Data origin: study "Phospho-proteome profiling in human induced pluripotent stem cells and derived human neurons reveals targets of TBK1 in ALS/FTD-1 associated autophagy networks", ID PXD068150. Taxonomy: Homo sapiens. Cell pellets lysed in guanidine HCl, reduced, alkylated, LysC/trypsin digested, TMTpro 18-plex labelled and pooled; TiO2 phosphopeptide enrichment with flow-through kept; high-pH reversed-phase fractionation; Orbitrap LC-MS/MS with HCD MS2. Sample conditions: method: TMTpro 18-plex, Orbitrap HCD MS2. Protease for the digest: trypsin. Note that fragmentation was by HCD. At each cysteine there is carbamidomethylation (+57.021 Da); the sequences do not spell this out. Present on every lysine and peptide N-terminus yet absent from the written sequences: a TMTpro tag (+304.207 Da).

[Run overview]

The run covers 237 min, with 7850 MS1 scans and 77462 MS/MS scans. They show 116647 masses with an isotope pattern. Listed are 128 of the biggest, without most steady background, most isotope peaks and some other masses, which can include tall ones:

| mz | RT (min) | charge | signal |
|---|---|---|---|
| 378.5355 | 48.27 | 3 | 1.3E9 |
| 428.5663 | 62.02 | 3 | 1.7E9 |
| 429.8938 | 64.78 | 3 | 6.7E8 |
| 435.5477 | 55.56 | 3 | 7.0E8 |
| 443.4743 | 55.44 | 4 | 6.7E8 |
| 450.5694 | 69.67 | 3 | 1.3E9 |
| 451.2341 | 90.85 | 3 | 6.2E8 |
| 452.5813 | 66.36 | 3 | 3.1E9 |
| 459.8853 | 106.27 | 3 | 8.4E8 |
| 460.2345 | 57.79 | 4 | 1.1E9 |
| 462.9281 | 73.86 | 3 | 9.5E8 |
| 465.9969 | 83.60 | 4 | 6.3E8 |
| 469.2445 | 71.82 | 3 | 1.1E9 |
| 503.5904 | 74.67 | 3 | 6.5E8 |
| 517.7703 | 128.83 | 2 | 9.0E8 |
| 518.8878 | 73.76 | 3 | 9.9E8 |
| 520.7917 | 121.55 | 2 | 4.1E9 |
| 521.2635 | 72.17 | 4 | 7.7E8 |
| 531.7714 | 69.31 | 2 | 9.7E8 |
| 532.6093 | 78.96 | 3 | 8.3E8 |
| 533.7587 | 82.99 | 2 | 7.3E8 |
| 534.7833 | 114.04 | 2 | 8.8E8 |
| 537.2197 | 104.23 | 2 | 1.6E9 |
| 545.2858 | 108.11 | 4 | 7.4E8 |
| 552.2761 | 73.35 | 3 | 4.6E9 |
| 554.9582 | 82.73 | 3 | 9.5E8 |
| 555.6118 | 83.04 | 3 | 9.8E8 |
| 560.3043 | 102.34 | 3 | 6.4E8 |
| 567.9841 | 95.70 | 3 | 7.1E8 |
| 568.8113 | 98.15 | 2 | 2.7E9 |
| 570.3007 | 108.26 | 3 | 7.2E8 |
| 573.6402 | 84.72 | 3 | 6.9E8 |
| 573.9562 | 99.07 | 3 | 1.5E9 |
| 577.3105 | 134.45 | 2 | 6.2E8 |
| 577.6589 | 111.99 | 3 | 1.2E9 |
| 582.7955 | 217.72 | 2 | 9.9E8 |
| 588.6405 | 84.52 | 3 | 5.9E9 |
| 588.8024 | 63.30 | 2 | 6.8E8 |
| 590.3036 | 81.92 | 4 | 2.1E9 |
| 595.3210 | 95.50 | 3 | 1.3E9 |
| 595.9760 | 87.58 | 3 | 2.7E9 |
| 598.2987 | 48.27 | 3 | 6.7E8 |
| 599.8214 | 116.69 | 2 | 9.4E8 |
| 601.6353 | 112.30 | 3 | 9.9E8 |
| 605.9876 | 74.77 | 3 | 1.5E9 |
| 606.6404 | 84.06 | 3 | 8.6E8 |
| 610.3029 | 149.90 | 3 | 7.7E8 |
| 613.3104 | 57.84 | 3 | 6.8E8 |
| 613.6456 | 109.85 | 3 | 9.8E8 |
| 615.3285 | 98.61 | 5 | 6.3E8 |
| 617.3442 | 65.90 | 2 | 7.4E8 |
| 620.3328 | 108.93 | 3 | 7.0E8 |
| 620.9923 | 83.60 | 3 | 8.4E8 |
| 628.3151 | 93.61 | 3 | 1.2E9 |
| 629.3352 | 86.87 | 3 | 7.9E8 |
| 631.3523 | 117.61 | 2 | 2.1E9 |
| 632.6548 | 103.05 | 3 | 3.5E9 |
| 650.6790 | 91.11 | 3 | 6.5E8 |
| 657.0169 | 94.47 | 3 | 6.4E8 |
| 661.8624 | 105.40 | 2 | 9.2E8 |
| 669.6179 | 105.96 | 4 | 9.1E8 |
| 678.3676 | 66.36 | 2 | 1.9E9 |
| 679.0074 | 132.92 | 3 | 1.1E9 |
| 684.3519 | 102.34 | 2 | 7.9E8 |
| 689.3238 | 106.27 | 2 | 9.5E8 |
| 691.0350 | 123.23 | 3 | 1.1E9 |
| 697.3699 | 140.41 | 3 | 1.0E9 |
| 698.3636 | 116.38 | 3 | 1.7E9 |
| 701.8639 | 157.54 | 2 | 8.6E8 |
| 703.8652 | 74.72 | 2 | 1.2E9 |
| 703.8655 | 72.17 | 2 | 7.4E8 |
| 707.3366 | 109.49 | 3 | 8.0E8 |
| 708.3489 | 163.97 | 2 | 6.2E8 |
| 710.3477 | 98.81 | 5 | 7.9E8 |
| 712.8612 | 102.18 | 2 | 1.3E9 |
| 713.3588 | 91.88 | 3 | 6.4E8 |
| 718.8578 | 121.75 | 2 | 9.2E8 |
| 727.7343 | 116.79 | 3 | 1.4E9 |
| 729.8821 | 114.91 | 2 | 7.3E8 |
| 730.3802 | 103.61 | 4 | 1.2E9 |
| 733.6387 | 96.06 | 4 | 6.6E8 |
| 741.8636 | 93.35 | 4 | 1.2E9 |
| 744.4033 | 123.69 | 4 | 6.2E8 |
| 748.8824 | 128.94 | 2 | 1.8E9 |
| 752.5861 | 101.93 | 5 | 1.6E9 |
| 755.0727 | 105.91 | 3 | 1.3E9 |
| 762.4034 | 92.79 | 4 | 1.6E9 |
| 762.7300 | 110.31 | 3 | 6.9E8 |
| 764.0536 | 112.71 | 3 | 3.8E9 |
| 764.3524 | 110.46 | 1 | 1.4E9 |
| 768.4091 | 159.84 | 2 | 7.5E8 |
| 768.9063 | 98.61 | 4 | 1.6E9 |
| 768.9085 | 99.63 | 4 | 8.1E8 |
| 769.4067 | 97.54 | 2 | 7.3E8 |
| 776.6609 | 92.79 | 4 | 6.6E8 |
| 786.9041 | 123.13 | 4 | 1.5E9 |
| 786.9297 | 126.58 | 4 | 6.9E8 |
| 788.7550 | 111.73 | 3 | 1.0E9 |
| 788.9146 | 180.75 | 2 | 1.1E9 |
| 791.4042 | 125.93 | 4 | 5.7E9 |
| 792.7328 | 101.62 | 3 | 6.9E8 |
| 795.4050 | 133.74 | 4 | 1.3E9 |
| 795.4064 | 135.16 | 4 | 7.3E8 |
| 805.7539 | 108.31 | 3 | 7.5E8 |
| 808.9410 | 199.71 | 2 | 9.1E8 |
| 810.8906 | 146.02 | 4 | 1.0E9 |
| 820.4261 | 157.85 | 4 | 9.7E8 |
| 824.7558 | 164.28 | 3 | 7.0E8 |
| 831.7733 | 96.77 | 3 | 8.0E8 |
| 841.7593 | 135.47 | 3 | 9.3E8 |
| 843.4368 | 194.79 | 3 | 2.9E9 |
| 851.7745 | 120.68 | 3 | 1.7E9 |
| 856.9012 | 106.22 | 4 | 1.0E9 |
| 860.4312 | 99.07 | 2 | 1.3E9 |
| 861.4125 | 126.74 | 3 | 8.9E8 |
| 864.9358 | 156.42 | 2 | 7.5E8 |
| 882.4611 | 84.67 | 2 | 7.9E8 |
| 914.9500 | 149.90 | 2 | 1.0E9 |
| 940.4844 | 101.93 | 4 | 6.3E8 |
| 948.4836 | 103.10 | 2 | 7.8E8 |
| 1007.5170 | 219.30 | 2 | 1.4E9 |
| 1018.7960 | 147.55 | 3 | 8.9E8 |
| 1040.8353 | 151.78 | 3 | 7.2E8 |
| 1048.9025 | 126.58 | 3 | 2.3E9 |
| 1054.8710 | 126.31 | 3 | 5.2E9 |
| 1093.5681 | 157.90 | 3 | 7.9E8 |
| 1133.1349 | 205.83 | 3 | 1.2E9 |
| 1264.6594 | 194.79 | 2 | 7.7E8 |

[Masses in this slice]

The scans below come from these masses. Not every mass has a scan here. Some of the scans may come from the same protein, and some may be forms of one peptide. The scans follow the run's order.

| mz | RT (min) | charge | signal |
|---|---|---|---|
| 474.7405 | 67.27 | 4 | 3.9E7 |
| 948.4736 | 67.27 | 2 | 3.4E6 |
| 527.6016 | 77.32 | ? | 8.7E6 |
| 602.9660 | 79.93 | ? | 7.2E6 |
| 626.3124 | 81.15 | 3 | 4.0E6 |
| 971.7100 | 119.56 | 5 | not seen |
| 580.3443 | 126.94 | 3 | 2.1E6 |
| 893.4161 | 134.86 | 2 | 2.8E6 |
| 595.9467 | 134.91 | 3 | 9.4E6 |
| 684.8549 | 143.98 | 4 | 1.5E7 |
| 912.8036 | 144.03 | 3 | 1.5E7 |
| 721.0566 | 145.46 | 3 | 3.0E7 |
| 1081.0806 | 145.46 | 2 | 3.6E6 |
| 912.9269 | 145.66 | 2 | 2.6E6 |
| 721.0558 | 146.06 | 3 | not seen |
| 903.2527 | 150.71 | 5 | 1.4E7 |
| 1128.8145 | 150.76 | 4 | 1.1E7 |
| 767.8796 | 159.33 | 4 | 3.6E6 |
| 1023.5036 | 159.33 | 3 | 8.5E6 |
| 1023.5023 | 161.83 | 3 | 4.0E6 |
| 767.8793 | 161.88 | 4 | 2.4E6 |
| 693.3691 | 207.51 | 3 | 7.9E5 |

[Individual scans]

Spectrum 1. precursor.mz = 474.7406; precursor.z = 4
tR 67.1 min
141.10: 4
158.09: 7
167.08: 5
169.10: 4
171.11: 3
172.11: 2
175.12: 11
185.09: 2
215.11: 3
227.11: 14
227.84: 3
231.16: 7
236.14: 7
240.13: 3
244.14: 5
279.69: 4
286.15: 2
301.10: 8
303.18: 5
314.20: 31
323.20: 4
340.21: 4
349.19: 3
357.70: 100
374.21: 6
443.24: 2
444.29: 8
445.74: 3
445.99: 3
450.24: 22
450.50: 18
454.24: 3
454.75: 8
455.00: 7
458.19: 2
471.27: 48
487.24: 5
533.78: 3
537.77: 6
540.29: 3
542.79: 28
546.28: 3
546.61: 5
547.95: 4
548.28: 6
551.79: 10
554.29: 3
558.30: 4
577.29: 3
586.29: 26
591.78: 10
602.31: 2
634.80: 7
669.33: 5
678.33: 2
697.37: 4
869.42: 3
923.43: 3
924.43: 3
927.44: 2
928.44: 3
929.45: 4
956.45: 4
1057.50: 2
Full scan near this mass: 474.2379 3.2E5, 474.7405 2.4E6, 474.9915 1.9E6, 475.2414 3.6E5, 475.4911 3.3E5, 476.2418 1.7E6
Peptide call: RPS(ph)PTSGDSRPAAGR
Estimated confidence: 99%
Labelled peaks:
141.10: 4 <PA-CO internal>
158.09: 7 <y1-NH3>
167.08: 5 <?>
169.10: 4 <PA internal>
171.11: 3 <?>
172.11: 2 <?>
175.12: 11 <y1>
185.09: 2 <?>
215.11: 3 <y2-NH3>
227.11: 14 <?>
227.84: 3 <?>
231.16: 7 <b1^2>
236.14: 7 <y5^2>
240.13: 3 <PAA internal>
244.14: 5 <SR internal>
279.69: 4 <b2^2>
286.15: 2 <y3-NH3>
301.10: 8 <?>
303.18: 5 <y3>
314.20: 31 <b3-H3PO4^2>
323.20: 4 <?>
340.21: 4 <?>
349.19: 3 <y7-NH3^2>
357.70: 100 <y7^2>
374.21: 6 <y4>
443.24: 2 <?>
444.29: 8 <?>
445.74: 3 <?>
445.99: 3 <?>
450.24: 22 <precursor-H3PO4^4>
450.50: 18 <precursor-H3PO4^4 13C>
454.24: 3 <y5-NH3>
454.75: 8 <?>
455.00: 7 <?>
458.19: 2 <PTSGD internal>
471.27: 48 <y5>
487.24: 5 <y10^2>
533.78: 3 <?>
537.77: 6 <y11^2>
540.29: 3 <?>
542.79: 28 <b8-H3PO4^2>
546.28: 3 <?>
546.61: 5 <?>
547.95: 4 <?>
548.28: 6 <?>
551.79: 10 <?>
554.29: 3 <?>
558.30: 4 <?>
577.29: 3 <y12-H2O^2>
586.29: 26 <y12^2>
591.78: 10 <b8^2>
602.31: 2 <?>
634.80: 7 <?>
669.33: 5 <y14-H3PO4^2>
678.33: 2 <?>
697.37: 4 <a3>
869.42: 3 <y9-NH3>
923.43: 3 <?>
924.43: 3 <?>
927.44: 2 <?>
928.44: 3 <?>
929.45: 4 <?>
956.45: 4 <y10-NH3>
1057.50: 2 <y11-NH3>

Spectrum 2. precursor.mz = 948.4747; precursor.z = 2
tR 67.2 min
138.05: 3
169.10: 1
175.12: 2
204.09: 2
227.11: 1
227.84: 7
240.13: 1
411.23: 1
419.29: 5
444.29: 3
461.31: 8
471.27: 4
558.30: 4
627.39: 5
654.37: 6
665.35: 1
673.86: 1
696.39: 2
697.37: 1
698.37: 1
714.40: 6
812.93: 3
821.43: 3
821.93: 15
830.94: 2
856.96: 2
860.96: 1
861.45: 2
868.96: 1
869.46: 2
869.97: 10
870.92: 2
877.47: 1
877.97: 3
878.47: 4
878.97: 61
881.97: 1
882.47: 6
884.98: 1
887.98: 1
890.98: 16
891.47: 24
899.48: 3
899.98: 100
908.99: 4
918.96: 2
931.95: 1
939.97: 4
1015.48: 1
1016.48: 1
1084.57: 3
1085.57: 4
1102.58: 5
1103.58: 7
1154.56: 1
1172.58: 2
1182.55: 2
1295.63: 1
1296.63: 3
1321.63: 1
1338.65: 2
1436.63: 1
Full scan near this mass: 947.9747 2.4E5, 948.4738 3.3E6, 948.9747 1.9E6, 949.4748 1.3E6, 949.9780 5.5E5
Peptide call: RPS(ph)PTSGDSRPAAGR
Estimated confidence: 85%
Labelled peaks:
138.05: 3 <?>
169.10: 1 <?>
175.12: 2 <y1>
204.09: 2 <?>
227.11: 1 <?>
227.84: 7 <?>
240.13: 1 <?>
411.23: 1 <?>
419.29: 5 <?>
444.29: 3 <?>
461.31: 8 <b1>
471.27: 4 <y5>
558.30: 4 <?>
627.39: 5 <b3-H3PO4>
654.37: 6 <?>
665.35: 1 <?>
673.86: 1 <?>
696.39: 2 <y7-H2O>
697.37: 1 <a3>
698.37: 1 <?>
714.40: 6 <y7>
812.93: 3 <?>
821.43: 3 <?>
821.93: 15 <?>
830.94: 2 <?>
856.96: 2 <?>
860.96: 1 <?>
861.45: 2 <?>
868.96: 1 <?>
869.46: 2 <?>
869.97: 10 <?>
870.92: 2 <?>
877.47: 1 <?>
877.97: 3 <?>
878.47: 4 <?>
878.97: 61 <?>
881.97: 1 <?>
882.47: 6 <?>
884.98: 1 <?>
887.98: 1 <?>
890.98: 16 <?>
891.47: 24 <?>
899.48: 3 <precursor-H3PO4^2>
899.98: 100 <?>
908.99: 4 <?>
918.96: 2 <?>
931.95: 1 <?>
939.97: 4 <?>
1015.48: 1 <?>
1016.48: 1 <?>
1084.57: 3 <b8-H3PO4>
1085.57: 4 <?>
1102.58: 5 <?>
1103.58: 7 <?>
1154.56: 1 <?>
1172.58: 2 <?>
1182.55: 2 <b8>
1295.63: 1 <?>
1296.63: 3 <?>
1321.63: 1 <?>
1338.65: 2 <?>
1436.63: 1 <?>

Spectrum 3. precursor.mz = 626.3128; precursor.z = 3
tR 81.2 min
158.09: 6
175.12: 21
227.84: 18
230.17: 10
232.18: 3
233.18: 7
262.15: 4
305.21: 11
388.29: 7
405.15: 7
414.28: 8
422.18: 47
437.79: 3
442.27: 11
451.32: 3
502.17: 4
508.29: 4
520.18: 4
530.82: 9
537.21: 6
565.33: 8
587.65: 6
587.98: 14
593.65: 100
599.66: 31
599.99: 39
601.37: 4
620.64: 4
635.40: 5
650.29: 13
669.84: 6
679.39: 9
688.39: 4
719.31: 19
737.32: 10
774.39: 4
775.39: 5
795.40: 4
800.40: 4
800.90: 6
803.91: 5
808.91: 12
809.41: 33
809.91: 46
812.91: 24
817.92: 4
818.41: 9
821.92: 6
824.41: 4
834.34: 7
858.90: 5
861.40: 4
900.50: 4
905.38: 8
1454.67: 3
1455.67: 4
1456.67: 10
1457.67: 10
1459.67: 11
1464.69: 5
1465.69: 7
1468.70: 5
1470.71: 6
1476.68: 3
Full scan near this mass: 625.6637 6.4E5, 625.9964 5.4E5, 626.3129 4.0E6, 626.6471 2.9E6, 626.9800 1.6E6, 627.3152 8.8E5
Peptide call: HKADS(ph)LDCSR
Estimated confidence: 99%
Labelled peaks:
158.09: 6 <y1-NH3>
175.12: 21 <y1>
227.84: 18 <?>
230.17: 10 <?>
232.18: 3 <?>
233.18: 7 <?>
262.15: 4 <y2>
305.21: 11 <whole tag>
388.29: 7 <?>
405.15: 7 <y3-NH3>
414.28: 8 <a1>
422.18: 47 <y3>
437.79: 3 <b2^2>
442.27: 11 <b1>
451.32: 3 <?>
502.17: 4 <?>
508.29: 4 <?>
520.18: 4 <y4-NH3>
530.82: 9 <b4^2>
537.21: 6 <y4>
565.33: 8 <b5-H3PO4^2>
587.65: 6 <?>
587.98: 14 <?>
593.65: 100 <precursor-H3PO4^3>
599.66: 31 <?>
599.99: 39 <?>
601.37: 4 <?>
620.64: 4 <precursor-NH3^3>
635.40: 5 <?>
650.29: 13 <y5>
669.84: 6 <?>
679.39: 9 <b7-H3PO4^2>
688.39: 4 <?>
719.31: 19 <y6-H3PO4>
737.32: 10 <?>
774.39: 4 <?>
775.39: 5 <?>
795.40: 4 <?>
800.40: 4 <?>
800.90: 6 <?>
803.91: 5 <?>
808.91: 12 <?>
809.41: 33 <?>
809.91: 46 <?>
812.91: 24 <?>
817.92: 4 <?>
818.41: 9 <?>
821.92: 6 <?>
824.41: 4 <?>
834.34: 7 <y7-H3PO4>
858.90: 5 <?>
861.40: 4 <?>
900.50: 4 <?>
905.38: 8 <y8-H3PO4>
1454.67: 3 <?>
1455.67: 4 <?>
1456.67: 10 <?>
1457.67: 10 <?>
1459.67: 11 <?>
1464.69: 5 <?>
1465.69: 7 <?>
1468.70: 5 <?>
1470.71: 6 <?>
1476.68: 3 <?>

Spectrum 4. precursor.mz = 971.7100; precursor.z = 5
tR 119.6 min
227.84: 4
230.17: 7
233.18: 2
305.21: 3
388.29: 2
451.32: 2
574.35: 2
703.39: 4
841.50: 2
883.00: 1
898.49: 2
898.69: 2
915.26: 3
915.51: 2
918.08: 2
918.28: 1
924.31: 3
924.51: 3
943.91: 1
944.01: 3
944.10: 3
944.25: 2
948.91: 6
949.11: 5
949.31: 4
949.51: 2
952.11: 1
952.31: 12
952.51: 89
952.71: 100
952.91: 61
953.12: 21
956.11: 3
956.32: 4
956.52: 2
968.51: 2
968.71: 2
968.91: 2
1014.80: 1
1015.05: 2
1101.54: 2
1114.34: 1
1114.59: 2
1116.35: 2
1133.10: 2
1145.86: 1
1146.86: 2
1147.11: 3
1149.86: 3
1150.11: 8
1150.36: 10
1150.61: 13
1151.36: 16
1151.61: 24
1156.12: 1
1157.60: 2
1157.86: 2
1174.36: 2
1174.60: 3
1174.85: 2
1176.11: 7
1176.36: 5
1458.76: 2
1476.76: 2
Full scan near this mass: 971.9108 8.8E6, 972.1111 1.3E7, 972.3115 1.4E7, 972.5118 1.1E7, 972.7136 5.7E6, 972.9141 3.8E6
Peptide call: not identified

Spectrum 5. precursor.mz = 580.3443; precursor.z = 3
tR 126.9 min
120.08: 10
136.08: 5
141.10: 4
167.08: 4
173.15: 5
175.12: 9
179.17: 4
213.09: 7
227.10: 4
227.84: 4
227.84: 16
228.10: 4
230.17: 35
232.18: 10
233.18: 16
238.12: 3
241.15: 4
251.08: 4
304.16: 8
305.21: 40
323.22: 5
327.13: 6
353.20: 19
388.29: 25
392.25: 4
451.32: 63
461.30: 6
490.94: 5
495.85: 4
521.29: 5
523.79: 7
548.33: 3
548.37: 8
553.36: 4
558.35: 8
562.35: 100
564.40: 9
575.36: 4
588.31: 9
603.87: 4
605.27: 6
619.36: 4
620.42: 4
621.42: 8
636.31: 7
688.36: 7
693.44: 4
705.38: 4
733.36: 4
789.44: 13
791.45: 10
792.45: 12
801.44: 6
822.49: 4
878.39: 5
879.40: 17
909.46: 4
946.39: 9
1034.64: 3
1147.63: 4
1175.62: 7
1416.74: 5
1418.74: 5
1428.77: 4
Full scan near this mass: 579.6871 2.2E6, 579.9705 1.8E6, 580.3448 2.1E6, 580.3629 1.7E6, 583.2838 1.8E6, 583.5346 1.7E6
Peptide call: REDLVEEIK
Estimated confidence: 99%
Labelled peaks:
120.08: 10 <?>
136.08: 5 <?>
141.10: 4 <?>
167.08: 4 <?>
173.15: 5 <?>
175.12: 9 <?>
179.17: 4 <?>
213.09: 7 <?>
227.10: 4 <?>
227.84: 4 <?>
227.84: 16 <?>
228.10: 4 <?>
230.17: 35 <?>
232.18: 10 <?>
233.18: 16 <?>
238.12: 3 <?>
241.15: 4 <?>
251.08: 4 <?>
304.16: 8 <?>
305.21: 40 <whole tag>
323.22: 5 <?>
327.13: 6 <?>
353.20: 19 <b3^2>
388.29: 25 <?>
392.25: 4 <?>
451.32: 63 <y1>
461.30: 6 <?>
490.94: 5 <?>
495.85: 4 <?>
521.29: 5 <?>
523.79: 7 <b6^2>
548.33: 3 <?>
548.37: 8 <?>
553.36: 4 <?>
558.35: 8 <?>
562.35: 100 <?>
564.40: 9 <y2>
575.36: 4 <?>
588.31: 9 <b7^2>
603.87: 4 <?>
605.27: 6 <?>
619.36: 4 <?>
620.42: 4 <?>
621.42: 8 <?>
636.31: 7 <?>
688.36: 7 <b3-NH3>
693.44: 4 <y3>
705.38: 4 <b3>
733.36: 4 <?>
789.44: 13 <?>
791.45: 10 <?>
792.45: 12 <?>
801.44: 6 <b4-NH3>
822.49: 4 <y4>
878.39: 5 <?>
879.40: 17 <?>
909.46: 4 <?>
946.39: 9 <?>
1034.64: 3 <y6>
1147.63: 4 <a7>
1175.62: 7 <b7>
1416.74: 5 <?>
1418.74: 5 <?>
1428.77: 4 <?>

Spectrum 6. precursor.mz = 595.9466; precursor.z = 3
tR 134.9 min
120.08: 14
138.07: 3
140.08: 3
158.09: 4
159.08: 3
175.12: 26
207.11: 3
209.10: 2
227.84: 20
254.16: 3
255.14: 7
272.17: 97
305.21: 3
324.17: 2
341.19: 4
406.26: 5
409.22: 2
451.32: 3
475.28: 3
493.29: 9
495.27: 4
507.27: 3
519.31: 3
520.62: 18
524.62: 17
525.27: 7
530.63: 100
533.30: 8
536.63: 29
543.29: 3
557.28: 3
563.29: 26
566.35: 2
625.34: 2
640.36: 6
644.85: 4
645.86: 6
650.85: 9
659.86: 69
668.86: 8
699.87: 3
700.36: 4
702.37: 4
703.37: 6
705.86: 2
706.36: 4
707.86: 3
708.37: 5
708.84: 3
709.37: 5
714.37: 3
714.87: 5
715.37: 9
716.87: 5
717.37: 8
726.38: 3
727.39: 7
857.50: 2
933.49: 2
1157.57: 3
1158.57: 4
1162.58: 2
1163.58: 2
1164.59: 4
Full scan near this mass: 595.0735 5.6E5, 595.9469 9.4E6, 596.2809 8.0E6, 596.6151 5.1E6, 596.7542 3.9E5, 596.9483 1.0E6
Peptide call: TSFSLS(ph)RPSS(ph)PR
Estimated confidence: 90%
Other possibilities: TSFS(ph)LSRPSS(ph)PR, 5%
Labelled peaks for the leading candidate:
120.08: 14 <imm(F)>
138.07: 3 <?>
140.08: 3 <?>
158.09: 4 <y1-NH3>
159.08: 3 <?>
175.12: 26 <y1>
207.11: 3 <?>
209.10: 2 <?>
227.84: 20 <?>
254.16: 3 <y2-H2O>
255.14: 7 <y2-NH3>
272.17: 97 <y2>
305.21: 3 <whole tag>
324.17: 2 <?>
341.19: 4 <y3-H3PO4>
406.26: 5 <b1>
409.22: 2 <?>
451.32: 3 <?>
475.28: 3 <b2-H2O>
493.29: 9 <b2>
495.27: 4 <?>
507.27: 3 <?>
519.31: 3 <?>
520.62: 18 <?>
524.62: 17 <?>
525.27: 7 <y5-H3PO4>
530.63: 100 <?>
533.30: 8 <b7-H3PO4^2>
536.63: 29 <?>
543.29: 3 <?>
557.28: 3 <?>
563.29: 26 <precursor-H3PO4^3>
566.35: 2 <?>
625.34: 2 <b9-H3PO4^2>
640.36: 6 <b3>
644.85: 4 <?>
645.86: 6 <?>
650.85: 9 <?>
659.86: 69 <?>
668.86: 8 <?>
699.87: 3 <?>
700.36: 4 <?>
702.37: 4 <?>
703.37: 6 <?>
705.86: 2 <?>
706.36: 4 <?>
707.86: 3 <?>
708.37: 5 <?>
708.84: 3 <?>
709.37: 5 <?>
714.37: 3 <?>
714.87: 5 <?>
715.37: 9 <?>
716.87: 5 <?>
717.37: 8 <?>
726.38: 3 <?>
727.39: 7 <b4>
857.50: 2 <?>
933.49: 2 <?>
1157.57: 3 <?>
1158.57: 4 <?>
1162.58: 2 <?>
1163.58: 2 <b7>
1164.59: 4 <?>

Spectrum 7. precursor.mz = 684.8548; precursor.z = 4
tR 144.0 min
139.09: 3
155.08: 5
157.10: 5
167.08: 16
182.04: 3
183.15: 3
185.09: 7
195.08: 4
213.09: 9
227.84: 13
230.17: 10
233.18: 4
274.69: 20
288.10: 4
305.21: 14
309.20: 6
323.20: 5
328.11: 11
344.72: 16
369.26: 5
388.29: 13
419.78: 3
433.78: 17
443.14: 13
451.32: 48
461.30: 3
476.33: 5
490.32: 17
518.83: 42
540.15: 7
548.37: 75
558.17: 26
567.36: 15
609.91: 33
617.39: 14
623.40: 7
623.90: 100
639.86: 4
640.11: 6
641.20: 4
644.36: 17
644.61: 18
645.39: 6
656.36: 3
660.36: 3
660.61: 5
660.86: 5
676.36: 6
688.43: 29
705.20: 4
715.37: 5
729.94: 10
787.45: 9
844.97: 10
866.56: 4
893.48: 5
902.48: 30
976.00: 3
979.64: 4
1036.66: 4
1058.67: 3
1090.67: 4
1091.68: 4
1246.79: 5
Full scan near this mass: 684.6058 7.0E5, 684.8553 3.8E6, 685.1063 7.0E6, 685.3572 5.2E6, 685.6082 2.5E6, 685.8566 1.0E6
Peptide call: KELGPLPDDDDM(ox)AS(ph)PK
Estimated confidence: 99%
Labelled peaks:
139.09: 3 <?>
155.08: 5 <GP internal>
157.10: 5 <?>
167.08: 16 <?>
182.04: 3 <?>
183.15: 3 <?>
185.09: 7 <PD-CO internal>
195.08: 4 <?>
213.09: 9 <PD internal>
227.84: 13 <?>
230.17: 10 <?>
233.18: 4 <?>
274.69: 20 <y2^2>
288.10: 4 <?>
305.21: 14 <whole tag>
309.20: 6 <y3-H3PO4^2>
323.20: 5 <?>
328.11: 11 <PDD internal>
344.72: 16 <y4-H3PO4^2>
369.26: 5 <b1^2>
388.29: 13 <?>
419.78: 3 <?>
433.78: 17 <b2^2>
443.14: 13 <PDDD internal>
451.32: 48 <y1>
461.30: 3 <?>
476.33: 5 <?>
490.32: 17 <b3^2>
518.83: 42 <b4^2>
540.15: 7 <?>
548.37: 75 <y2>
558.17: 26 <PDDDD internal>
567.36: 15 <b5^2>
609.91: 33 <?>
617.39: 14 <y3-H3PO4>
623.40: 7 <?>
623.90: 100 <b6^2>
639.86: 4 <?>
640.11: 6 <?>
641.20: 4 <?>
644.36: 17 <?>
644.61: 18 <?>
645.39: 6 <?>
656.36: 3 <?>
660.36: 3 <precursor-H3PO4^4>
660.61: 5 <precursor-H3PO4^4 13C>
660.86: 5 <precursor-H3PO4^4 13C2>
676.36: 6 <?>
688.43: 29 <y4-H3PO4>
705.20: 4 <PDDDDM(ox) internal>
715.37: 5 <y3>
729.94: 10 <b8^2>
787.45: 9 <b9^2>
844.97: 10 <b10^2>
866.56: 4 <b2>
893.48: 5 <b11-H2O^2>
902.48: 30 <b11^2>
976.00: 3 <b12^2>
979.64: 4 <b3>
1036.66: 4 <b4>
1058.67: 3 <?>
1090.67: 4 <?>
1091.68: 4 <?>
1246.79: 5 <b6>

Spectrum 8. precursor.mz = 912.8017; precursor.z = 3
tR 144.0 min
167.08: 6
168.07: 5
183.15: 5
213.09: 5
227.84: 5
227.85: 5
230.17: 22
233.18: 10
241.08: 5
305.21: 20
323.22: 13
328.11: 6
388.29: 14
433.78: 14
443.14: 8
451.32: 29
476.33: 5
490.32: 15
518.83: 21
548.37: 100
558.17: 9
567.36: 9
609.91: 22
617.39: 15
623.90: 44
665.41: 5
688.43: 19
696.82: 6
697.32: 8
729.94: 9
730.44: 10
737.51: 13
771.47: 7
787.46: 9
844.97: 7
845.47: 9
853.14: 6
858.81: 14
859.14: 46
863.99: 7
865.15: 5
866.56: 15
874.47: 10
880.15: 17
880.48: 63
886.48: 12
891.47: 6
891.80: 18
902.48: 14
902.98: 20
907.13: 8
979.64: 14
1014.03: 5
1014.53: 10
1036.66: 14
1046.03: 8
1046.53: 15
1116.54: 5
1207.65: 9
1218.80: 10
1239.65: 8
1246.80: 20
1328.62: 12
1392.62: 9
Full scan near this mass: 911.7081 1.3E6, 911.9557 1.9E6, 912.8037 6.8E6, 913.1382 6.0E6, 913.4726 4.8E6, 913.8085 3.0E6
Same neutral mass as scan 7, at another charge and at about the same time. Shared peaks include scan 7's b6, b6^2, b8^2, b9^2, b10^2, b11^2, y1 and y2.
Peptide call: KELGPLPDDDDM(ox)AS(ph)PK
Estimated confidence: 99%
Labelled peaks:
167.08: 6 <?>
168.07: 5 <?>
183.15: 5 <?>
213.09: 5 <PD internal>
227.84: 5 <?>
227.85: 5 <?>
230.17: 22 <?>
233.18: 10 <?>
241.08: 5 <?>
305.21: 20 <whole tag>
323.22: 13 <?>
328.11: 6 <PDD internal>
388.29: 14 <?>
433.78: 14 <b2^2>
443.14: 8 <PDDD internal>
451.32: 29 <y1>
476.33: 5 <?>
490.32: 15 <b3^2>
518.83: 21 <b4^2>
548.37: 100 <y2>
558.17: 9 <PDDDD internal>
567.36: 9 <b5^2>
609.91: 22 <?>
617.39: 15 <y3-H3PO4>
623.90: 44 <b6^2>
665.41: 5 <?>
688.43: 19 <y4-H3PO4>
696.82: 6 <y10-H3PO4^2>
697.32: 8 <y10-H3PO4^2 13C>
729.94: 9 <b8^2>
730.44: 10 <b8^2 13C>
737.51: 13 <b1>
771.47: 7 <?>
787.46: 9 <b9^2>
844.97: 7 <b10^2>
845.47: 9 <b10^2 13C>
853.14: 6 <?>
858.81: 14 <?>
859.14: 46 <?>
863.99: 7 <?>
865.15: 5 <?>
866.56: 15 <b2>
874.47: 10 <?>
880.15: 17 <precursor-H3PO4^3>
880.48: 63 <?>
886.48: 12 <?>
891.47: 6 <precursor-CH4SO^3>
891.80: 18 <?>
902.48: 14 <b11^2>
902.98: 20 <b11^2 13C>
907.13: 8 <precursor-NH3^3>
979.64: 14 <b3>
1014.03: 5 <?>
1014.53: 10 <?>
1036.66: 14 <b4>
1046.03: 8 <b14-H3PO4^2>
1046.53: 15 <b14-H3PO4^2 13C>
1116.54: 5 <?>
1207.65: 9 <?>
1218.80: 10 <a6>
1239.65: 8 <?>
1246.80: 20 <b6>
1328.62: 12 <?>
1392.62: 9 <y10-H3PO4>

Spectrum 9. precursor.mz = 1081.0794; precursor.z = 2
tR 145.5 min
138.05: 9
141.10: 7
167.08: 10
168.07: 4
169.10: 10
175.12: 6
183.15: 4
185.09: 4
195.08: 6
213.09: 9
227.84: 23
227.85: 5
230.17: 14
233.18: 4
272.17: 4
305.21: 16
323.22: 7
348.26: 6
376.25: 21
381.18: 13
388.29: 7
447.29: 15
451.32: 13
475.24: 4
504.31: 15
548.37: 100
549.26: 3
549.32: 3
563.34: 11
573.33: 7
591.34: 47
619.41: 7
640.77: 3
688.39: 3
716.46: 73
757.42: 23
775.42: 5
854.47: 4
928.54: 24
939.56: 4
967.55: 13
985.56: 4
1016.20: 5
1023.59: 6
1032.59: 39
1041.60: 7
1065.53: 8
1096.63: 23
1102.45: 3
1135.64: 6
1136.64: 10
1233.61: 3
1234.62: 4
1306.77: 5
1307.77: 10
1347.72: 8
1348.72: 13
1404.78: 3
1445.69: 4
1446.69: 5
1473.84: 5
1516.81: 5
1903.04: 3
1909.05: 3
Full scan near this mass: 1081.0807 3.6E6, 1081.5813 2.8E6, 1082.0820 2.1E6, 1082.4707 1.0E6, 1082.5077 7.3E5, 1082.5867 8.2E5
Peptide call: AAGSPS(ph)PLPAPDPAPK
Estimated confidence: 99%
Labelled peaks:
138.05: 9 <?>
141.10: 7 <PA-CO internal>
167.08: 10 <SP-H2O internal>
168.07: 4 <?>
169.10: 10 <PA internal>
175.12: 6 <?>
183.15: 4 <?>
185.09: 4 <SP internal>
195.08: 6 <?>
213.09: 9 <PD internal>
227.84: 23 <?>
227.85: 5 <?>
230.17: 14 <?>
233.18: 4 <?>
272.17: 4 <?>
305.21: 16 <whole tag>
323.22: 7 <?>
348.26: 6 <a1>
376.25: 21 <b1>
381.18: 13 <PAPD internal>
388.29: 7 <?>
447.29: 15 <b2>
451.32: 13 <y1>
475.24: 4 <?>
504.31: 15 <b3>
548.37: 100 <y2>
549.26: 3 <PAPDPA internal>
549.32: 3 <?>
563.34: 11 <a4>
573.33: 7 <b4-H2O>
591.34: 47 <b4>
619.41: 7 <y3>
640.77: 3 <?>
688.39: 3 <b5>
716.46: 73 <y4>
757.42: 23 <b6-H3PO4>
775.42: 5 <?>
854.47: 4 <b7-H3PO4>
928.54: 24 <y6>
939.56: 4 <?>
967.55: 13 <b8-H3PO4>
985.56: 4 <?>
1016.20: 5 <?>
1023.59: 6 <?>
1032.59: 39 <?>
1041.60: 7 <?>
1065.53: 8 <b8>
1096.63: 23 <y8>
1102.45: 3 <?>
1135.64: 6 <b10-H3PO4>
1136.64: 10 <?>
1233.61: 3 <b10>
1234.62: 4 <b10 13C>
1306.77: 5 <y10>
1307.77: 10 <?>
1347.72: 8 <b12-H3PO4>
1348.72: 13 <?>
1404.78: 3 <?>
1445.69: 4 <b12>
1446.69: 5 <b12 13C>
1473.84: 5 <?>
1516.81: 5 <?>
1903.04: 3 <?>
1909.05: 3 <?>

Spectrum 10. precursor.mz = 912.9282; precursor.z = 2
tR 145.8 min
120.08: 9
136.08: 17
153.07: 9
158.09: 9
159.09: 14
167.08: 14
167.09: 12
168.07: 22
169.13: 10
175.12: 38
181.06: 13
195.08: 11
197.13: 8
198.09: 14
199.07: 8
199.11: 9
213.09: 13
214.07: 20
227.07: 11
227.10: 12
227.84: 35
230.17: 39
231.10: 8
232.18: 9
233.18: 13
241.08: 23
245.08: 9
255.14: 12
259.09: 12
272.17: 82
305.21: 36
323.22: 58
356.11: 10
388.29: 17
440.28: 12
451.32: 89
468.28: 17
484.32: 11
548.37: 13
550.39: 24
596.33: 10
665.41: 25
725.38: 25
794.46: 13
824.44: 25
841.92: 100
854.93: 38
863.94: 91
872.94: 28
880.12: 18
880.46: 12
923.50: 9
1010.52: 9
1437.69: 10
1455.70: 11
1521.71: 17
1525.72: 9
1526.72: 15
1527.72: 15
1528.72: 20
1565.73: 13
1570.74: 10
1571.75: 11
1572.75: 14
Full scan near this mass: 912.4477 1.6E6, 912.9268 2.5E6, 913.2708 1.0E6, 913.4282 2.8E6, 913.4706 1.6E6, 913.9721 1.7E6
Peptide call: YQEVWTSSTS(ph)PR
Estimated confidence: 70%
Other possibilities: YQEVWTS(ph)STSPR, 10%; YQEVWT(ph)SSTSPR, 5%; YQEVWTSS(ph)TSPR, 5%
Labelled peaks for the leading candidate:
120.08: 9 <?>
136.08: 17 <imm(Y)>
153.07: 9 <?>
158.09: 9 <y1-NH3>
159.09: 14 <imm(W)>
167.08: 14 <?>
167.09: 12 <?>
168.07: 22 <?>
169.13: 10 <?>
175.12: 38 <y1>
181.06: 13 <?>
195.08: 11 <?>
197.13: 8 <?>
198.09: 14 <?>
199.07: 8 <?>
199.11: 9 <?>
213.09: 13 <?>
214.07: 20 <?>
227.07: 11 <?>
227.10: 12 <?>
227.84: 35 <?>
230.17: 39 <?>
231.10: 8 <?>
232.18: 9 <?>
233.18: 13 <?>
241.08: 23 <?>
245.08: 9 <?>
255.14: 12 <y2-NH3>
259.09: 12 <?>
272.17: 82 <y2>
305.21: 36 <whole tag>
323.22: 58 <?>
356.11: 10 <?>
388.29: 17 <?>
440.28: 12 <a1>
451.32: 89 <?>
468.28: 17 <b1>
484.32: 11 <?>
548.37: 13 <?>
550.39: 24 <?>
596.33: 10 <b2>
665.41: 25 <?>
725.38: 25 <b3>
794.46: 13 <?>
824.44: 25 <b4>
841.92: 100 <?>
854.93: 38 <?>
863.94: 91 <precursor-H3PO4^2>
872.94: 28 <?>
880.12: 18 <?>
880.46: 12 <?>
923.50: 9 <?>
1010.52: 9 <b5>
1437.69: 10 <?>
1455.70: 11 <b10-H3PO4>
1521.71: 17 <?>
1525.72: 9 <?>
1526.72: 15 <?>
1527.72: 15 <?>
1528.72: 20 <?>
1565.73: 13 <?>
1570.74: 10 <?>
1571.75: 11 <?>
1572.75: 14 <?>

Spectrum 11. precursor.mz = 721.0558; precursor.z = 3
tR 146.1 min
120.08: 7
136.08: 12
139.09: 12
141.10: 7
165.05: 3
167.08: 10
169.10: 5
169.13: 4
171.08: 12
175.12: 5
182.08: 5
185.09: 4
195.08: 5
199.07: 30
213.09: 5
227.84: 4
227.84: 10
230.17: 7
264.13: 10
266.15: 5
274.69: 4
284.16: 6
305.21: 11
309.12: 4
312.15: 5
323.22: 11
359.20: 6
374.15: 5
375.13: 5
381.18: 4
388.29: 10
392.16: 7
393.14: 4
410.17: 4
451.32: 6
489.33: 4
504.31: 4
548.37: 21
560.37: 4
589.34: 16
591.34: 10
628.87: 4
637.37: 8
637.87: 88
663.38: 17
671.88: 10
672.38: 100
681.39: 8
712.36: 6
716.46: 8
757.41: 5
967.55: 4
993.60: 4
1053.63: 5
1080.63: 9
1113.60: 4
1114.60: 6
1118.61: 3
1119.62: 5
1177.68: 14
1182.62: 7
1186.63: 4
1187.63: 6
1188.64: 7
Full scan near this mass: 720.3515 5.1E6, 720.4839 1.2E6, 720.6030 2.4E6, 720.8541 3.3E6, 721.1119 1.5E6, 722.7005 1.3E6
The same neutral mass as scan 9, at another charge. Shared peaks include that scan's b3, b4, y1, y2 and y4.
Peptide call: AAGSPS(ph)PLPAPDPAPK
Estimated confidence: 85%
Labelled peaks:
120.08: 7 <?>
136.08: 12 <?>
139.09: 12 <?>
141.10: 7 <?>
165.05: 3 <?>
167.08: 10 <?>
169.10: 5 <?>
169.13: 4 <?>
171.08: 12 <?>
175.12: 5 <?>
182.08: 5 <?>
185.09: 4 <?>
195.08: 5 <?>
199.07: 30 <?>
213.09: 5 <?>
227.84: 4 <?>
227.84: 10 <?>
230.17: 7 <?>
264.13: 10 <?>
266.15: 5 <?>
274.69: 4 <y2^2>
284.16: 6 <?>
305.21: 11 <whole tag>
309.12: 4 <?>
312.15: 5 <?>
323.22: 11 <?>
359.20: 6 <?>
374.15: 5 <?>
375.13: 5 <?>
381.18: 4 <?>
388.29: 10 <?>
392.16: 7 <?>
393.14: 4 <?>
410.17: 4 <?>
451.32: 6 <y1>
489.33: 4 <?>
504.31: 4 <b3>
548.37: 21 <y2>
560.37: 4 <?>
589.34: 16 <?>
591.34: 10 <b4>
628.87: 4 <?>
637.37: 8 <?>
637.87: 88 <?>
663.38: 17 <?>
671.88: 10 <?>
672.38: 100 <?>
681.39: 8 <?>
712.36: 6 <?>
716.46: 8 <y4>
757.41: 5 <b6-H3PO4>
967.55: 4 <b8-H3PO4>
993.60: 4 <?>
1053.63: 5 <?>
1080.63: 9 <?>
1113.60: 4 <?>
1114.60: 6 <?>
1118.61: 3 <?>
1119.62: 5 <?>
1177.68: 14 <?>
1182.62: 7 <?>
1186.63: 4 <?>
1187.63: 6 <?>
1188.64: 7 <?>

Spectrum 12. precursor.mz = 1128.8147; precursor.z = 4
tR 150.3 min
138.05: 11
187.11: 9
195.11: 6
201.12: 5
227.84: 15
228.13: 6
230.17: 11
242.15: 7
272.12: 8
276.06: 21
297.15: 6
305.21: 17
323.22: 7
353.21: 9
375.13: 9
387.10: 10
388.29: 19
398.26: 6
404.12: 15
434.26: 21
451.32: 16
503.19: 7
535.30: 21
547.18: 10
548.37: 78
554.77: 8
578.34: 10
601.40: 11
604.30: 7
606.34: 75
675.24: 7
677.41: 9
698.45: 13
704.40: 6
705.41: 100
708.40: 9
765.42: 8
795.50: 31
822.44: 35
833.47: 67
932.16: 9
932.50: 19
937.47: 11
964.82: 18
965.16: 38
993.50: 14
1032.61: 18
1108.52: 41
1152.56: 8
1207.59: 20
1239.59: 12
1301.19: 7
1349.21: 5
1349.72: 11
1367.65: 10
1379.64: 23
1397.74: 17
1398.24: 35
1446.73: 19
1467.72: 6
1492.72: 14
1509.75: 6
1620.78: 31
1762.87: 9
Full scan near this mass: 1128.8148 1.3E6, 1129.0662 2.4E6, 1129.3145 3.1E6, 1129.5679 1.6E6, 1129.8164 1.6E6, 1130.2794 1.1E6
Peptide call: ETAVQCDVGDLQPPPAKPAS(ph)PAQVQSSQDGGCPK
Estimated confidence: 99%
Labelled peaks:
138.05: 11 <?>
187.11: 9 <?>
195.11: 6 <PP internal>
201.12: 5 <?>
227.84: 15 <?>
228.13: 6 <VQ internal>
230.17: 11 <?>
242.15: 7 <LQ internal>
272.12: 8 <DVG internal>
276.06: 21 <CD internal>
297.15: 6 <PAQ internal>
305.21: 17 <whole tag>
323.22: 7 <?>
353.21: 9 <?>
375.13: 9 <CDV internal>
387.10: 10 <?>
388.29: 19 <?>
398.26: 6 <?>
404.12: 15 <QCD internal>
434.26: 21 <b1>
451.32: 16 <y1>
503.19: 7 <VQCD internal>
535.30: 21 <b2>
547.18: 10 <?>
548.37: 78 <y2>
554.77: 8 <?>
578.34: 10 <a3>
601.40: 11 <PAK internal>
604.30: 7 <?>
606.34: 75 <b3>
675.24: 7 <?>
677.41: 9 <a4>
698.45: 13 <PPAK internal>
704.40: 6 <?>
705.41: 100 <b4>
708.40: 9 <y3>
765.42: 8 <y4>
795.50: 31 <PPPAK internal>
822.44: 35 <y5>
833.47: 67 <b5>
932.16: 9 <?>
932.50: 19 <?>
937.47: 11 <y6>
964.82: 18 <y22^3>
965.16: 38 <y22^3 13C>
993.50: 14 <b6>
1032.61: 18 <?>
1108.52: 41 <b7>
1152.56: 8 <y8>
1207.59: 20 <b8>
1239.59: 12 <y9>
1301.19: 7 <?>
1349.21: 5 <y21-H3PO4^2>
1349.72: 11 <y21-H3PO4^2 13C>
1367.65: 10 <y10>
1379.64: 23 <b10>
1397.74: 17 <y22-H3PO4^2>
1398.24: 35 <y22-H3PO4^2 13C>
1446.73: 19 <y22^2>
1467.72: 6 <?>
1492.72: 14 <b11>
1509.75: 6 <?>
1620.78: 31 <b12>
1762.87: 9 <y14>

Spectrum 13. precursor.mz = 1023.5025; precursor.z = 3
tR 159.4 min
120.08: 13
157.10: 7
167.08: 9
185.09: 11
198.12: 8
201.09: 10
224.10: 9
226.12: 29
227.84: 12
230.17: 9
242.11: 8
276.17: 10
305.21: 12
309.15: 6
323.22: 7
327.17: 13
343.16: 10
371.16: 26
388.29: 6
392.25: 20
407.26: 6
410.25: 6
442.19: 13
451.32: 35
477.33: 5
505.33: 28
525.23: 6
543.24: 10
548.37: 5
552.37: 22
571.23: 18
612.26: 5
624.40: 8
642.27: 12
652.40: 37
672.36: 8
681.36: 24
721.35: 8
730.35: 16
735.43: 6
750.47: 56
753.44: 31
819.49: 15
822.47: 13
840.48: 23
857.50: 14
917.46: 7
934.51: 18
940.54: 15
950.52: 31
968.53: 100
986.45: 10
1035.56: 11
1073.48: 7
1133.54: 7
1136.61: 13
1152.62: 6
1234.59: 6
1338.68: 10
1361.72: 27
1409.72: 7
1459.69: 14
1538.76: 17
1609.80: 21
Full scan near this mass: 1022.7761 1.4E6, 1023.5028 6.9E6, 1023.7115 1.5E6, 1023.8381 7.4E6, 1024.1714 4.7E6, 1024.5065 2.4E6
Peptide call: SLFTSQPSGEAEAPQTTDS(ph)PTTK
Estimated confidence: 99%
Labelled peaks:
120.08: 13 <imm(F)>
157.10: 7 <PS-CO internal>
167.08: 9 <PS-H2O internal>
185.09: 11 <PS internal>
198.12: 8 <QP-CO internal>
201.09: 10 <EA internal>
224.10: 9 <PSG-H2O internal>
226.12: 29 <QP internal>
227.84: 12 <?>
230.17: 9 <?>
242.11: 8 <PSG internal>
276.17: 10 <?>
305.21: 12 <whole tag>
309.15: 6 <PQT-H2O internal>
323.22: 7 <?>
327.17: 13 <PQT internal>
343.16: 10 <?>
371.16: 26 <PSGE internal>
388.29: 6 <?>
392.25: 20 <b1>
407.26: 6 <?>
410.25: 6 <y5-H3PO4^2>
442.19: 13 <PSGEA internal>
451.32: 35 <y1>
477.33: 5 <a2>
505.33: 28 <b2>
525.23: 6 <?>
543.24: 10 <PQTTD internal>
548.37: 5 <?>
552.37: 22 <y2>
571.23: 18 <PSGEAE internal>
612.26: 5 <?>
624.40: 8 <a3>
642.27: 12 <?>
652.40: 37 <b3>
672.36: 8 <?>
681.36: 24 <y10-H3PO4^2>
721.35: 8 <y10-H2O^2>
730.35: 16 <y10^2>
735.43: 6 <b4-H2O>
750.47: 56 <y4>
753.44: 31 <b4>
819.49: 15 <y5-H3PO4>
822.47: 13 <b5-H2O>
840.48: 23 <b5>
857.50: 14 <?>
917.46: 7 <y5>
934.51: 18 <y6-H3PO4>
940.54: 15 <a6>
950.52: 31 <b6-H2O>
968.53: 100 <b6>
986.45: 10 <?>
1035.56: 11 <y7-H3PO4>
1073.48: 7 <?>
1133.54: 7 <y7>
1136.61: 13 <y8-H3PO4>
1152.62: 6 <b8>
1234.59: 6 <y8>
1338.68: 10 <b10>
1361.72: 27 <y10-H3PO4>
1409.72: 7 <b11>
1459.69: 14 <y10>
1538.76: 17 <b12>
1609.80: 21 <b13>

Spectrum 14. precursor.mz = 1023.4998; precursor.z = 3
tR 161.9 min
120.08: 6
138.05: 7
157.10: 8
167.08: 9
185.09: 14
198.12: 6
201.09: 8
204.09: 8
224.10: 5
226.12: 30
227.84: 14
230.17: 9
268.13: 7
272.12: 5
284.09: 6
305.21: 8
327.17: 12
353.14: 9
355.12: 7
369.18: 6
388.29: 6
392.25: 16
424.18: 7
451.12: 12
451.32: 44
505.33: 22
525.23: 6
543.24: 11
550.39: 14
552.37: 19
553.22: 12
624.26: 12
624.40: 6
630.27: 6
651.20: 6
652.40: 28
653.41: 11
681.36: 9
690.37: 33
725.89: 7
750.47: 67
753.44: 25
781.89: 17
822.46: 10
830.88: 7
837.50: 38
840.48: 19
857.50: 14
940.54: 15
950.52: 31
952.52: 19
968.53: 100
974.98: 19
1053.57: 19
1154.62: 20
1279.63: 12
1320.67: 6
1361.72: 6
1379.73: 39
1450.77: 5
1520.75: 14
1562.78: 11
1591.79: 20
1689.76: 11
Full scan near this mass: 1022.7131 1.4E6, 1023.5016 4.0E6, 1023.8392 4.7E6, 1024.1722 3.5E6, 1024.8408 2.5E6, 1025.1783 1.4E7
The same precursor as scan 13, but 2 min later. A modification may sit on another residue here, which would move the fragments between the two sites. Shared peaks include scan 13's b2, b3, b4, b5, b6, y1, y2 and y4.
Peptide call: SLFTSQPS(ph)GEAEAPQTTDSPTTK
Estimated confidence: 99%
Labelled peaks:
120.08: 6 <imm(F)>
138.05: 7 <?>
157.10: 8 <SP-CO internal>
167.08: 9 <SP-H2O internal>
185.09: 14 <SP internal>
198.12: 6 <QP-CO internal>
201.09: 8 <EA internal>
204.09: 8 <?>
224.10: 5 <?>
226.12: 30 <QP internal>
227.84: 14 <?>
230.17: 9 <?>
268.13: 7 <?>
272.12: 5 <AEA internal>
284.09: 6 <?>
305.21: 8 <whole tag>
327.17: 12 <PQT internal>
353.14: 9 <?>
355.12: 7 <?>
369.18: 6 <AEAP internal>
388.29: 6 <?>
392.25: 16 <b1>
424.18: 7 <?>
451.12: 12 <PS(ph)GE internal>
451.32: 44 <y1>
505.33: 22 <b2>
525.23: 6 <?>
543.24: 11 <PQTTD internal>
550.39: 14 <?>
552.37: 19 <y2>
553.22: 12 <?>
624.26: 12 <?>
624.40: 6 <a3>
630.27: 6 <PQTTDS internal>
651.20: 6 <PS(ph)GEAE internal>
652.40: 28 <b3>
653.41: 11 <y3>
681.36: 9 <y10-H2O^2>
690.37: 33 <y10^2>
725.89: 7 <y11^2>
750.47: 67 <y4>
753.44: 25 <b4>
781.89: 17 <y12-NH3^2>
822.46: 10 <b5-H2O>
830.88: 7 <?>
837.50: 38 <y5>
840.48: 19 <b5>
857.50: 14 <?>
940.54: 15 <a6>
950.52: 31 <b6-H2O>
952.52: 19 <y6>
968.53: 100 <b6>
974.98: 19 <?>
1053.57: 19 <y7>
1154.62: 20 <y8>
1279.63: 12 <?>
1320.67: 6 <b10-H3PO4>
1361.72: 6 <y10-H2O>
1379.73: 39 <y10>
1450.77: 5 <y11>
1520.75: 14 <b12-H3PO4>
1562.78: 11 <y12-NH3>
1591.79: 20 <b13-H3PO4>
1689.76: 11 <b13>

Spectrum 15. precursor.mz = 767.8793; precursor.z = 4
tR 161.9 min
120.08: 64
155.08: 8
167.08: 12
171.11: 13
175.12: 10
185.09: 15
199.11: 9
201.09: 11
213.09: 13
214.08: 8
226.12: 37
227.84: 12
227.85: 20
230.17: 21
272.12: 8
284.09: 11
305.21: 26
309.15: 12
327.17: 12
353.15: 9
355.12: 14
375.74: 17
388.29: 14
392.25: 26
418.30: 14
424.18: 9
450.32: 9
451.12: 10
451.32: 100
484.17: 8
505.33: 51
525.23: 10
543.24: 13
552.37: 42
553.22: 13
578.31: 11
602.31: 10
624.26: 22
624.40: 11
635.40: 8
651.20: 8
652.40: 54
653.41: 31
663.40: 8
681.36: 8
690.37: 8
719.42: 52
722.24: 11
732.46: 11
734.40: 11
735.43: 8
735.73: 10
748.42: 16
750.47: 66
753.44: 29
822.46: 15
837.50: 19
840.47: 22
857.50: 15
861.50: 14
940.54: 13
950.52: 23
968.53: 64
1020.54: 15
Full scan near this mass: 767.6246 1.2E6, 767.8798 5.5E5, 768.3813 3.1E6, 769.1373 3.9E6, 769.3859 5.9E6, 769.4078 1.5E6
The same neutral mass as scan 13, at another charge, but 3 min later. A modification may sit on another residue here, which would move the fragments between the two sites. Recurring here: scan 13's b2, b3, b4, b5, b6, y1, y2 and y4.
Peptide call: SLFTSQPS(ph)GEAEAPQTTDSPTTK
Estimated confidence: 55%
Other possibilities: SLFTSQPSGEAEAPQT(ph)TDSPTTK, 20%; SLFTSQPSGEAEAPQTT(ph)DSPTTK, 20%
Labelled peaks for the leading candidate:
120.08: 64 <imm(F)>
155.08: 8 <?>
167.08: 12 <SP-H2O internal>
171.11: 13 <PT-CO internal>
175.12: 10 <?>
185.09: 15 <SP internal>
199.11: 9 <PT internal>
201.09: 11 <EA internal>
213.09: 13 <?>
214.08: 8 <?>
226.12: 37 <QP internal>
227.84: 12 <?>
227.85: 20 <?>
230.17: 21 <?>
272.12: 8 <AEA internal>
284.09: 11 <?>
305.21: 26 <whole tag>
309.15: 12 <PQT-H2O internal>
327.17: 12 <PQT internal>
353.15: 9 <?>
355.12: 14 <?>
375.74: 17 <y4^2>
388.29: 14 <?>
392.25: 26 <b1>
418.30: 14 <?>
424.18: 9 <?>
450.32: 9 <?>
451.12: 10 <PS(ph)GE internal>
451.32: 100 <y1>
484.17: 8 <?>
505.33: 51 <b2>
525.23: 10 <?>
543.24: 13 <PQTTD internal>
552.37: 42 <y2>
553.22: 13 <?>
578.31: 11 <?>
602.31: 10 <?>
624.26: 22 <?>
624.40: 11 <a3>
635.40: 8 <y3-H2O>
651.20: 8 <PS(ph)GEAE internal>
652.40: 54 <b3>
653.41: 31 <y3>
663.40: 8 <?>
681.36: 8 <y10-H2O^2>
690.37: 8 <y10^2>
719.42: 52 <?>
722.24: 11 <?>
732.46: 11 <y4-H2O>
734.40: 11 <?>
735.43: 8 <b4-H2O>
735.73: 10 <?>
748.42: 16 <?>
750.47: 66 <y4>
753.44: 29 <b4>
822.46: 15 <b5-H2O>
837.50: 19 <y5>
840.47: 22 <b5>
857.50: 15 <?>
861.50: 14 <?>
940.54: 13 <a6>
950.52: 23 <b6-H2O>
968.53: 64 <b6>
1020.54: 15 <?>

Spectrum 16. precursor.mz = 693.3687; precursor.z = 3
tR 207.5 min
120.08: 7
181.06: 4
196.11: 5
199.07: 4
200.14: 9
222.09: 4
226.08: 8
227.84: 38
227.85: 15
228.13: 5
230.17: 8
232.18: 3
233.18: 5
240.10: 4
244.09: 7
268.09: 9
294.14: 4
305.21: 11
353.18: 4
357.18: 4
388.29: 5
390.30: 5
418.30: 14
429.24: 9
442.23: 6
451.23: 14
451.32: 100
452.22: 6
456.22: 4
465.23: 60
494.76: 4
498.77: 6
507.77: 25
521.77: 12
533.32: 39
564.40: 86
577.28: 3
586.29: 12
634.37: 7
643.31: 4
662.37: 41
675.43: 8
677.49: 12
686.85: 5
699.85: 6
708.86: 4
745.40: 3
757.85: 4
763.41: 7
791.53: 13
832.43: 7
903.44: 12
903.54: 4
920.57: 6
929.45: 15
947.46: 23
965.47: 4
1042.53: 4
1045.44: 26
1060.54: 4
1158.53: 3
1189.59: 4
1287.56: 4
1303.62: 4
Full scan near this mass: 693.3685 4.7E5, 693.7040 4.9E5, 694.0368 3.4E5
Peptide call: IDETS(ph)DIENLLK
Estimated confidence: 98%
Labelled peaks:
120.08: 7 <?>
181.06: 4 <?>
196.11: 5 <?>
199.07: 4 <?>
200.14: 9 <NL-CO internal>
222.09: 4 <?>
226.08: 8 <EN-H2O internal>
227.84: 38 <?>
227.85: 15 <?>
228.13: 5 <NL internal>
230.17: 8 <?>
232.18: 3 <?>
233.18: 5 <?>
240.10: 4 <?>
244.09: 7 <EN internal>
268.09: 9 <?>
294.14: 4 <?>
305.21: 11 <whole tag>
353.18: 4 <?>
357.18: 4 <IEN internal>
388.29: 5 <?>
390.30: 5 <a1>
418.30: 14 <b1>
429.24: 9 <?>
442.23: 6 <?>
451.23: 14 <?>
451.32: 100 <y1>
452.22: 6 <?>
456.22: 4 <?>
465.23: 60 <?>
494.76: 4 <?>
498.77: 6 <?>
507.77: 25 <?>
521.77: 12 <?>
533.32: 39 <b2>
564.40: 86 <y2>
577.28: 3 <?>
586.29: 12 <?>
634.37: 7 <a3>
643.31: 4 <?>
662.37: 41 <b3>
675.43: 8 <?>
677.49: 12 <y3>
686.85: 5 <?>
699.85: 6 <y9-H2O^2>
708.86: 4 <y9^2>
745.40: 3 <b4-H2O>
757.85: 4 <?>
763.41: 7 <b4>
791.53: 13 <y4>
832.43: 7 <b5-H3PO4>
903.44: 12 <?>
903.54: 4 <y5-NH3>
920.57: 6 <y5>
929.45: 15 <?>
947.46: 23 <b6-H3PO4>
965.47: 4 <?>
1042.53: 4 <?>
1045.44: 26 <b6>
1060.54: 4 <b7-H3PO4>
1158.53: 3 <b7>
1189.59: 4 <b8-H3PO4>
1287.56: 4 <b8>
1303.62: 4 <b9-H3PO4>

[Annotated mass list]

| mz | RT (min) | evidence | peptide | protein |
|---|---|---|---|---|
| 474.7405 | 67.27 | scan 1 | RPS(ph)PTSGDSRPAAGR | REXO1 |
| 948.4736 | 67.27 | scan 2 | RPS(ph)PTSGDSRPAAGR | REXO1 |
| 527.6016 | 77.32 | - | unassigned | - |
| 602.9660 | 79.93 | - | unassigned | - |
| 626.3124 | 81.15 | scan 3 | HKADS(ph)LDCSR | BMS1 |
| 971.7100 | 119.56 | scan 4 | unassigned | - |
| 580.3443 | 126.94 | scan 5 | REDLVEEIK | HARS1 |
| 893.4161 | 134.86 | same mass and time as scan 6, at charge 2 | TSFSLS(ph)RPSS(ph)PR (site uncertain) | REXO1 |
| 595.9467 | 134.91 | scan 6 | TSFSLS(ph)RPSS(ph)PR (site uncertain) | REXO1 |
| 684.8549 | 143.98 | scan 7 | KELGPLPDDDDM(ox)AS(ph)PK | PBRM1 |
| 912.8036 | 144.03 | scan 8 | KELGPLPDDDDM(ox)AS(ph)PK | PBRM1 |
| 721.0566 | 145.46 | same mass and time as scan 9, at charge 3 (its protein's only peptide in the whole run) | AAGSPS(ph)PLPAPDPAPK | ASPSCR1 (rests on one peptide) |
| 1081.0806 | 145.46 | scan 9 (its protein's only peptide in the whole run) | AAGSPS(ph)PLPAPDPAPK | ASPSCR1 (rests on one peptide) |
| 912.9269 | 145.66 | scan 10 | YQEVWTSSTS(ph)PR (site uncertain) | PEAK1 |
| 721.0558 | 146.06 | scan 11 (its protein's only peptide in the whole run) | AAGSPS(ph)PLPAPDPAPK | ASPSCR1 (rests on one peptide) |
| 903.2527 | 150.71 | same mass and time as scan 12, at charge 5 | ETAVQCDVGDLQPPPAKPAS(ph)PAQVQSSQDGGCPK | REXO1 |
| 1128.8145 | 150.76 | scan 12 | ETAVQCDVGDLQPPPAKPAS(ph)PAQVQSSQDGGCPK | REXO1 |
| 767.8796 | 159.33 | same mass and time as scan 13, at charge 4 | SLFTSQPSGEAEAPQTTDS(ph)PTTK | PEAK1 |
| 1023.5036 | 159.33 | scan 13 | SLFTSQPSGEAEAPQTTDS(ph)PTTK | PEAK1 |
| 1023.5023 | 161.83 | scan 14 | SLFTSQPS(ph)GEAEAPQTTDSPTTK | PEAK1 |
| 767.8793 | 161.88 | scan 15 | SLFTSQPS(ph)GEAEAPQTTDSPTTK (site uncertain) | PEAK1 |
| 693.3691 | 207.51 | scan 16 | IDETS(ph)DIENLLK | BMS1 |

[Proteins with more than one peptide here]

- Scans 1, 2, 6 and 12: 3 peptides of RNA exonuclease 1 homolog (REXO1, Q8N1G1). These scans cover residues 339-372, 457-471 and 905-916 of its 1221 residues.
- Scans 3 and 16: 2 peptides of Ribosome biogenesis protein BMS1 homolog (BMS1, Q14692). These scans cover residues 635-646 and 727-736 of its 1282 residues.
- Scans 10, 13, 14 and 15: 2 peptides of Inactive tyrosine-protein kinase PEAK1 (PEAK1, Q9H792). These scans cover residues 531-542 and 819-841 of its 1746 residues.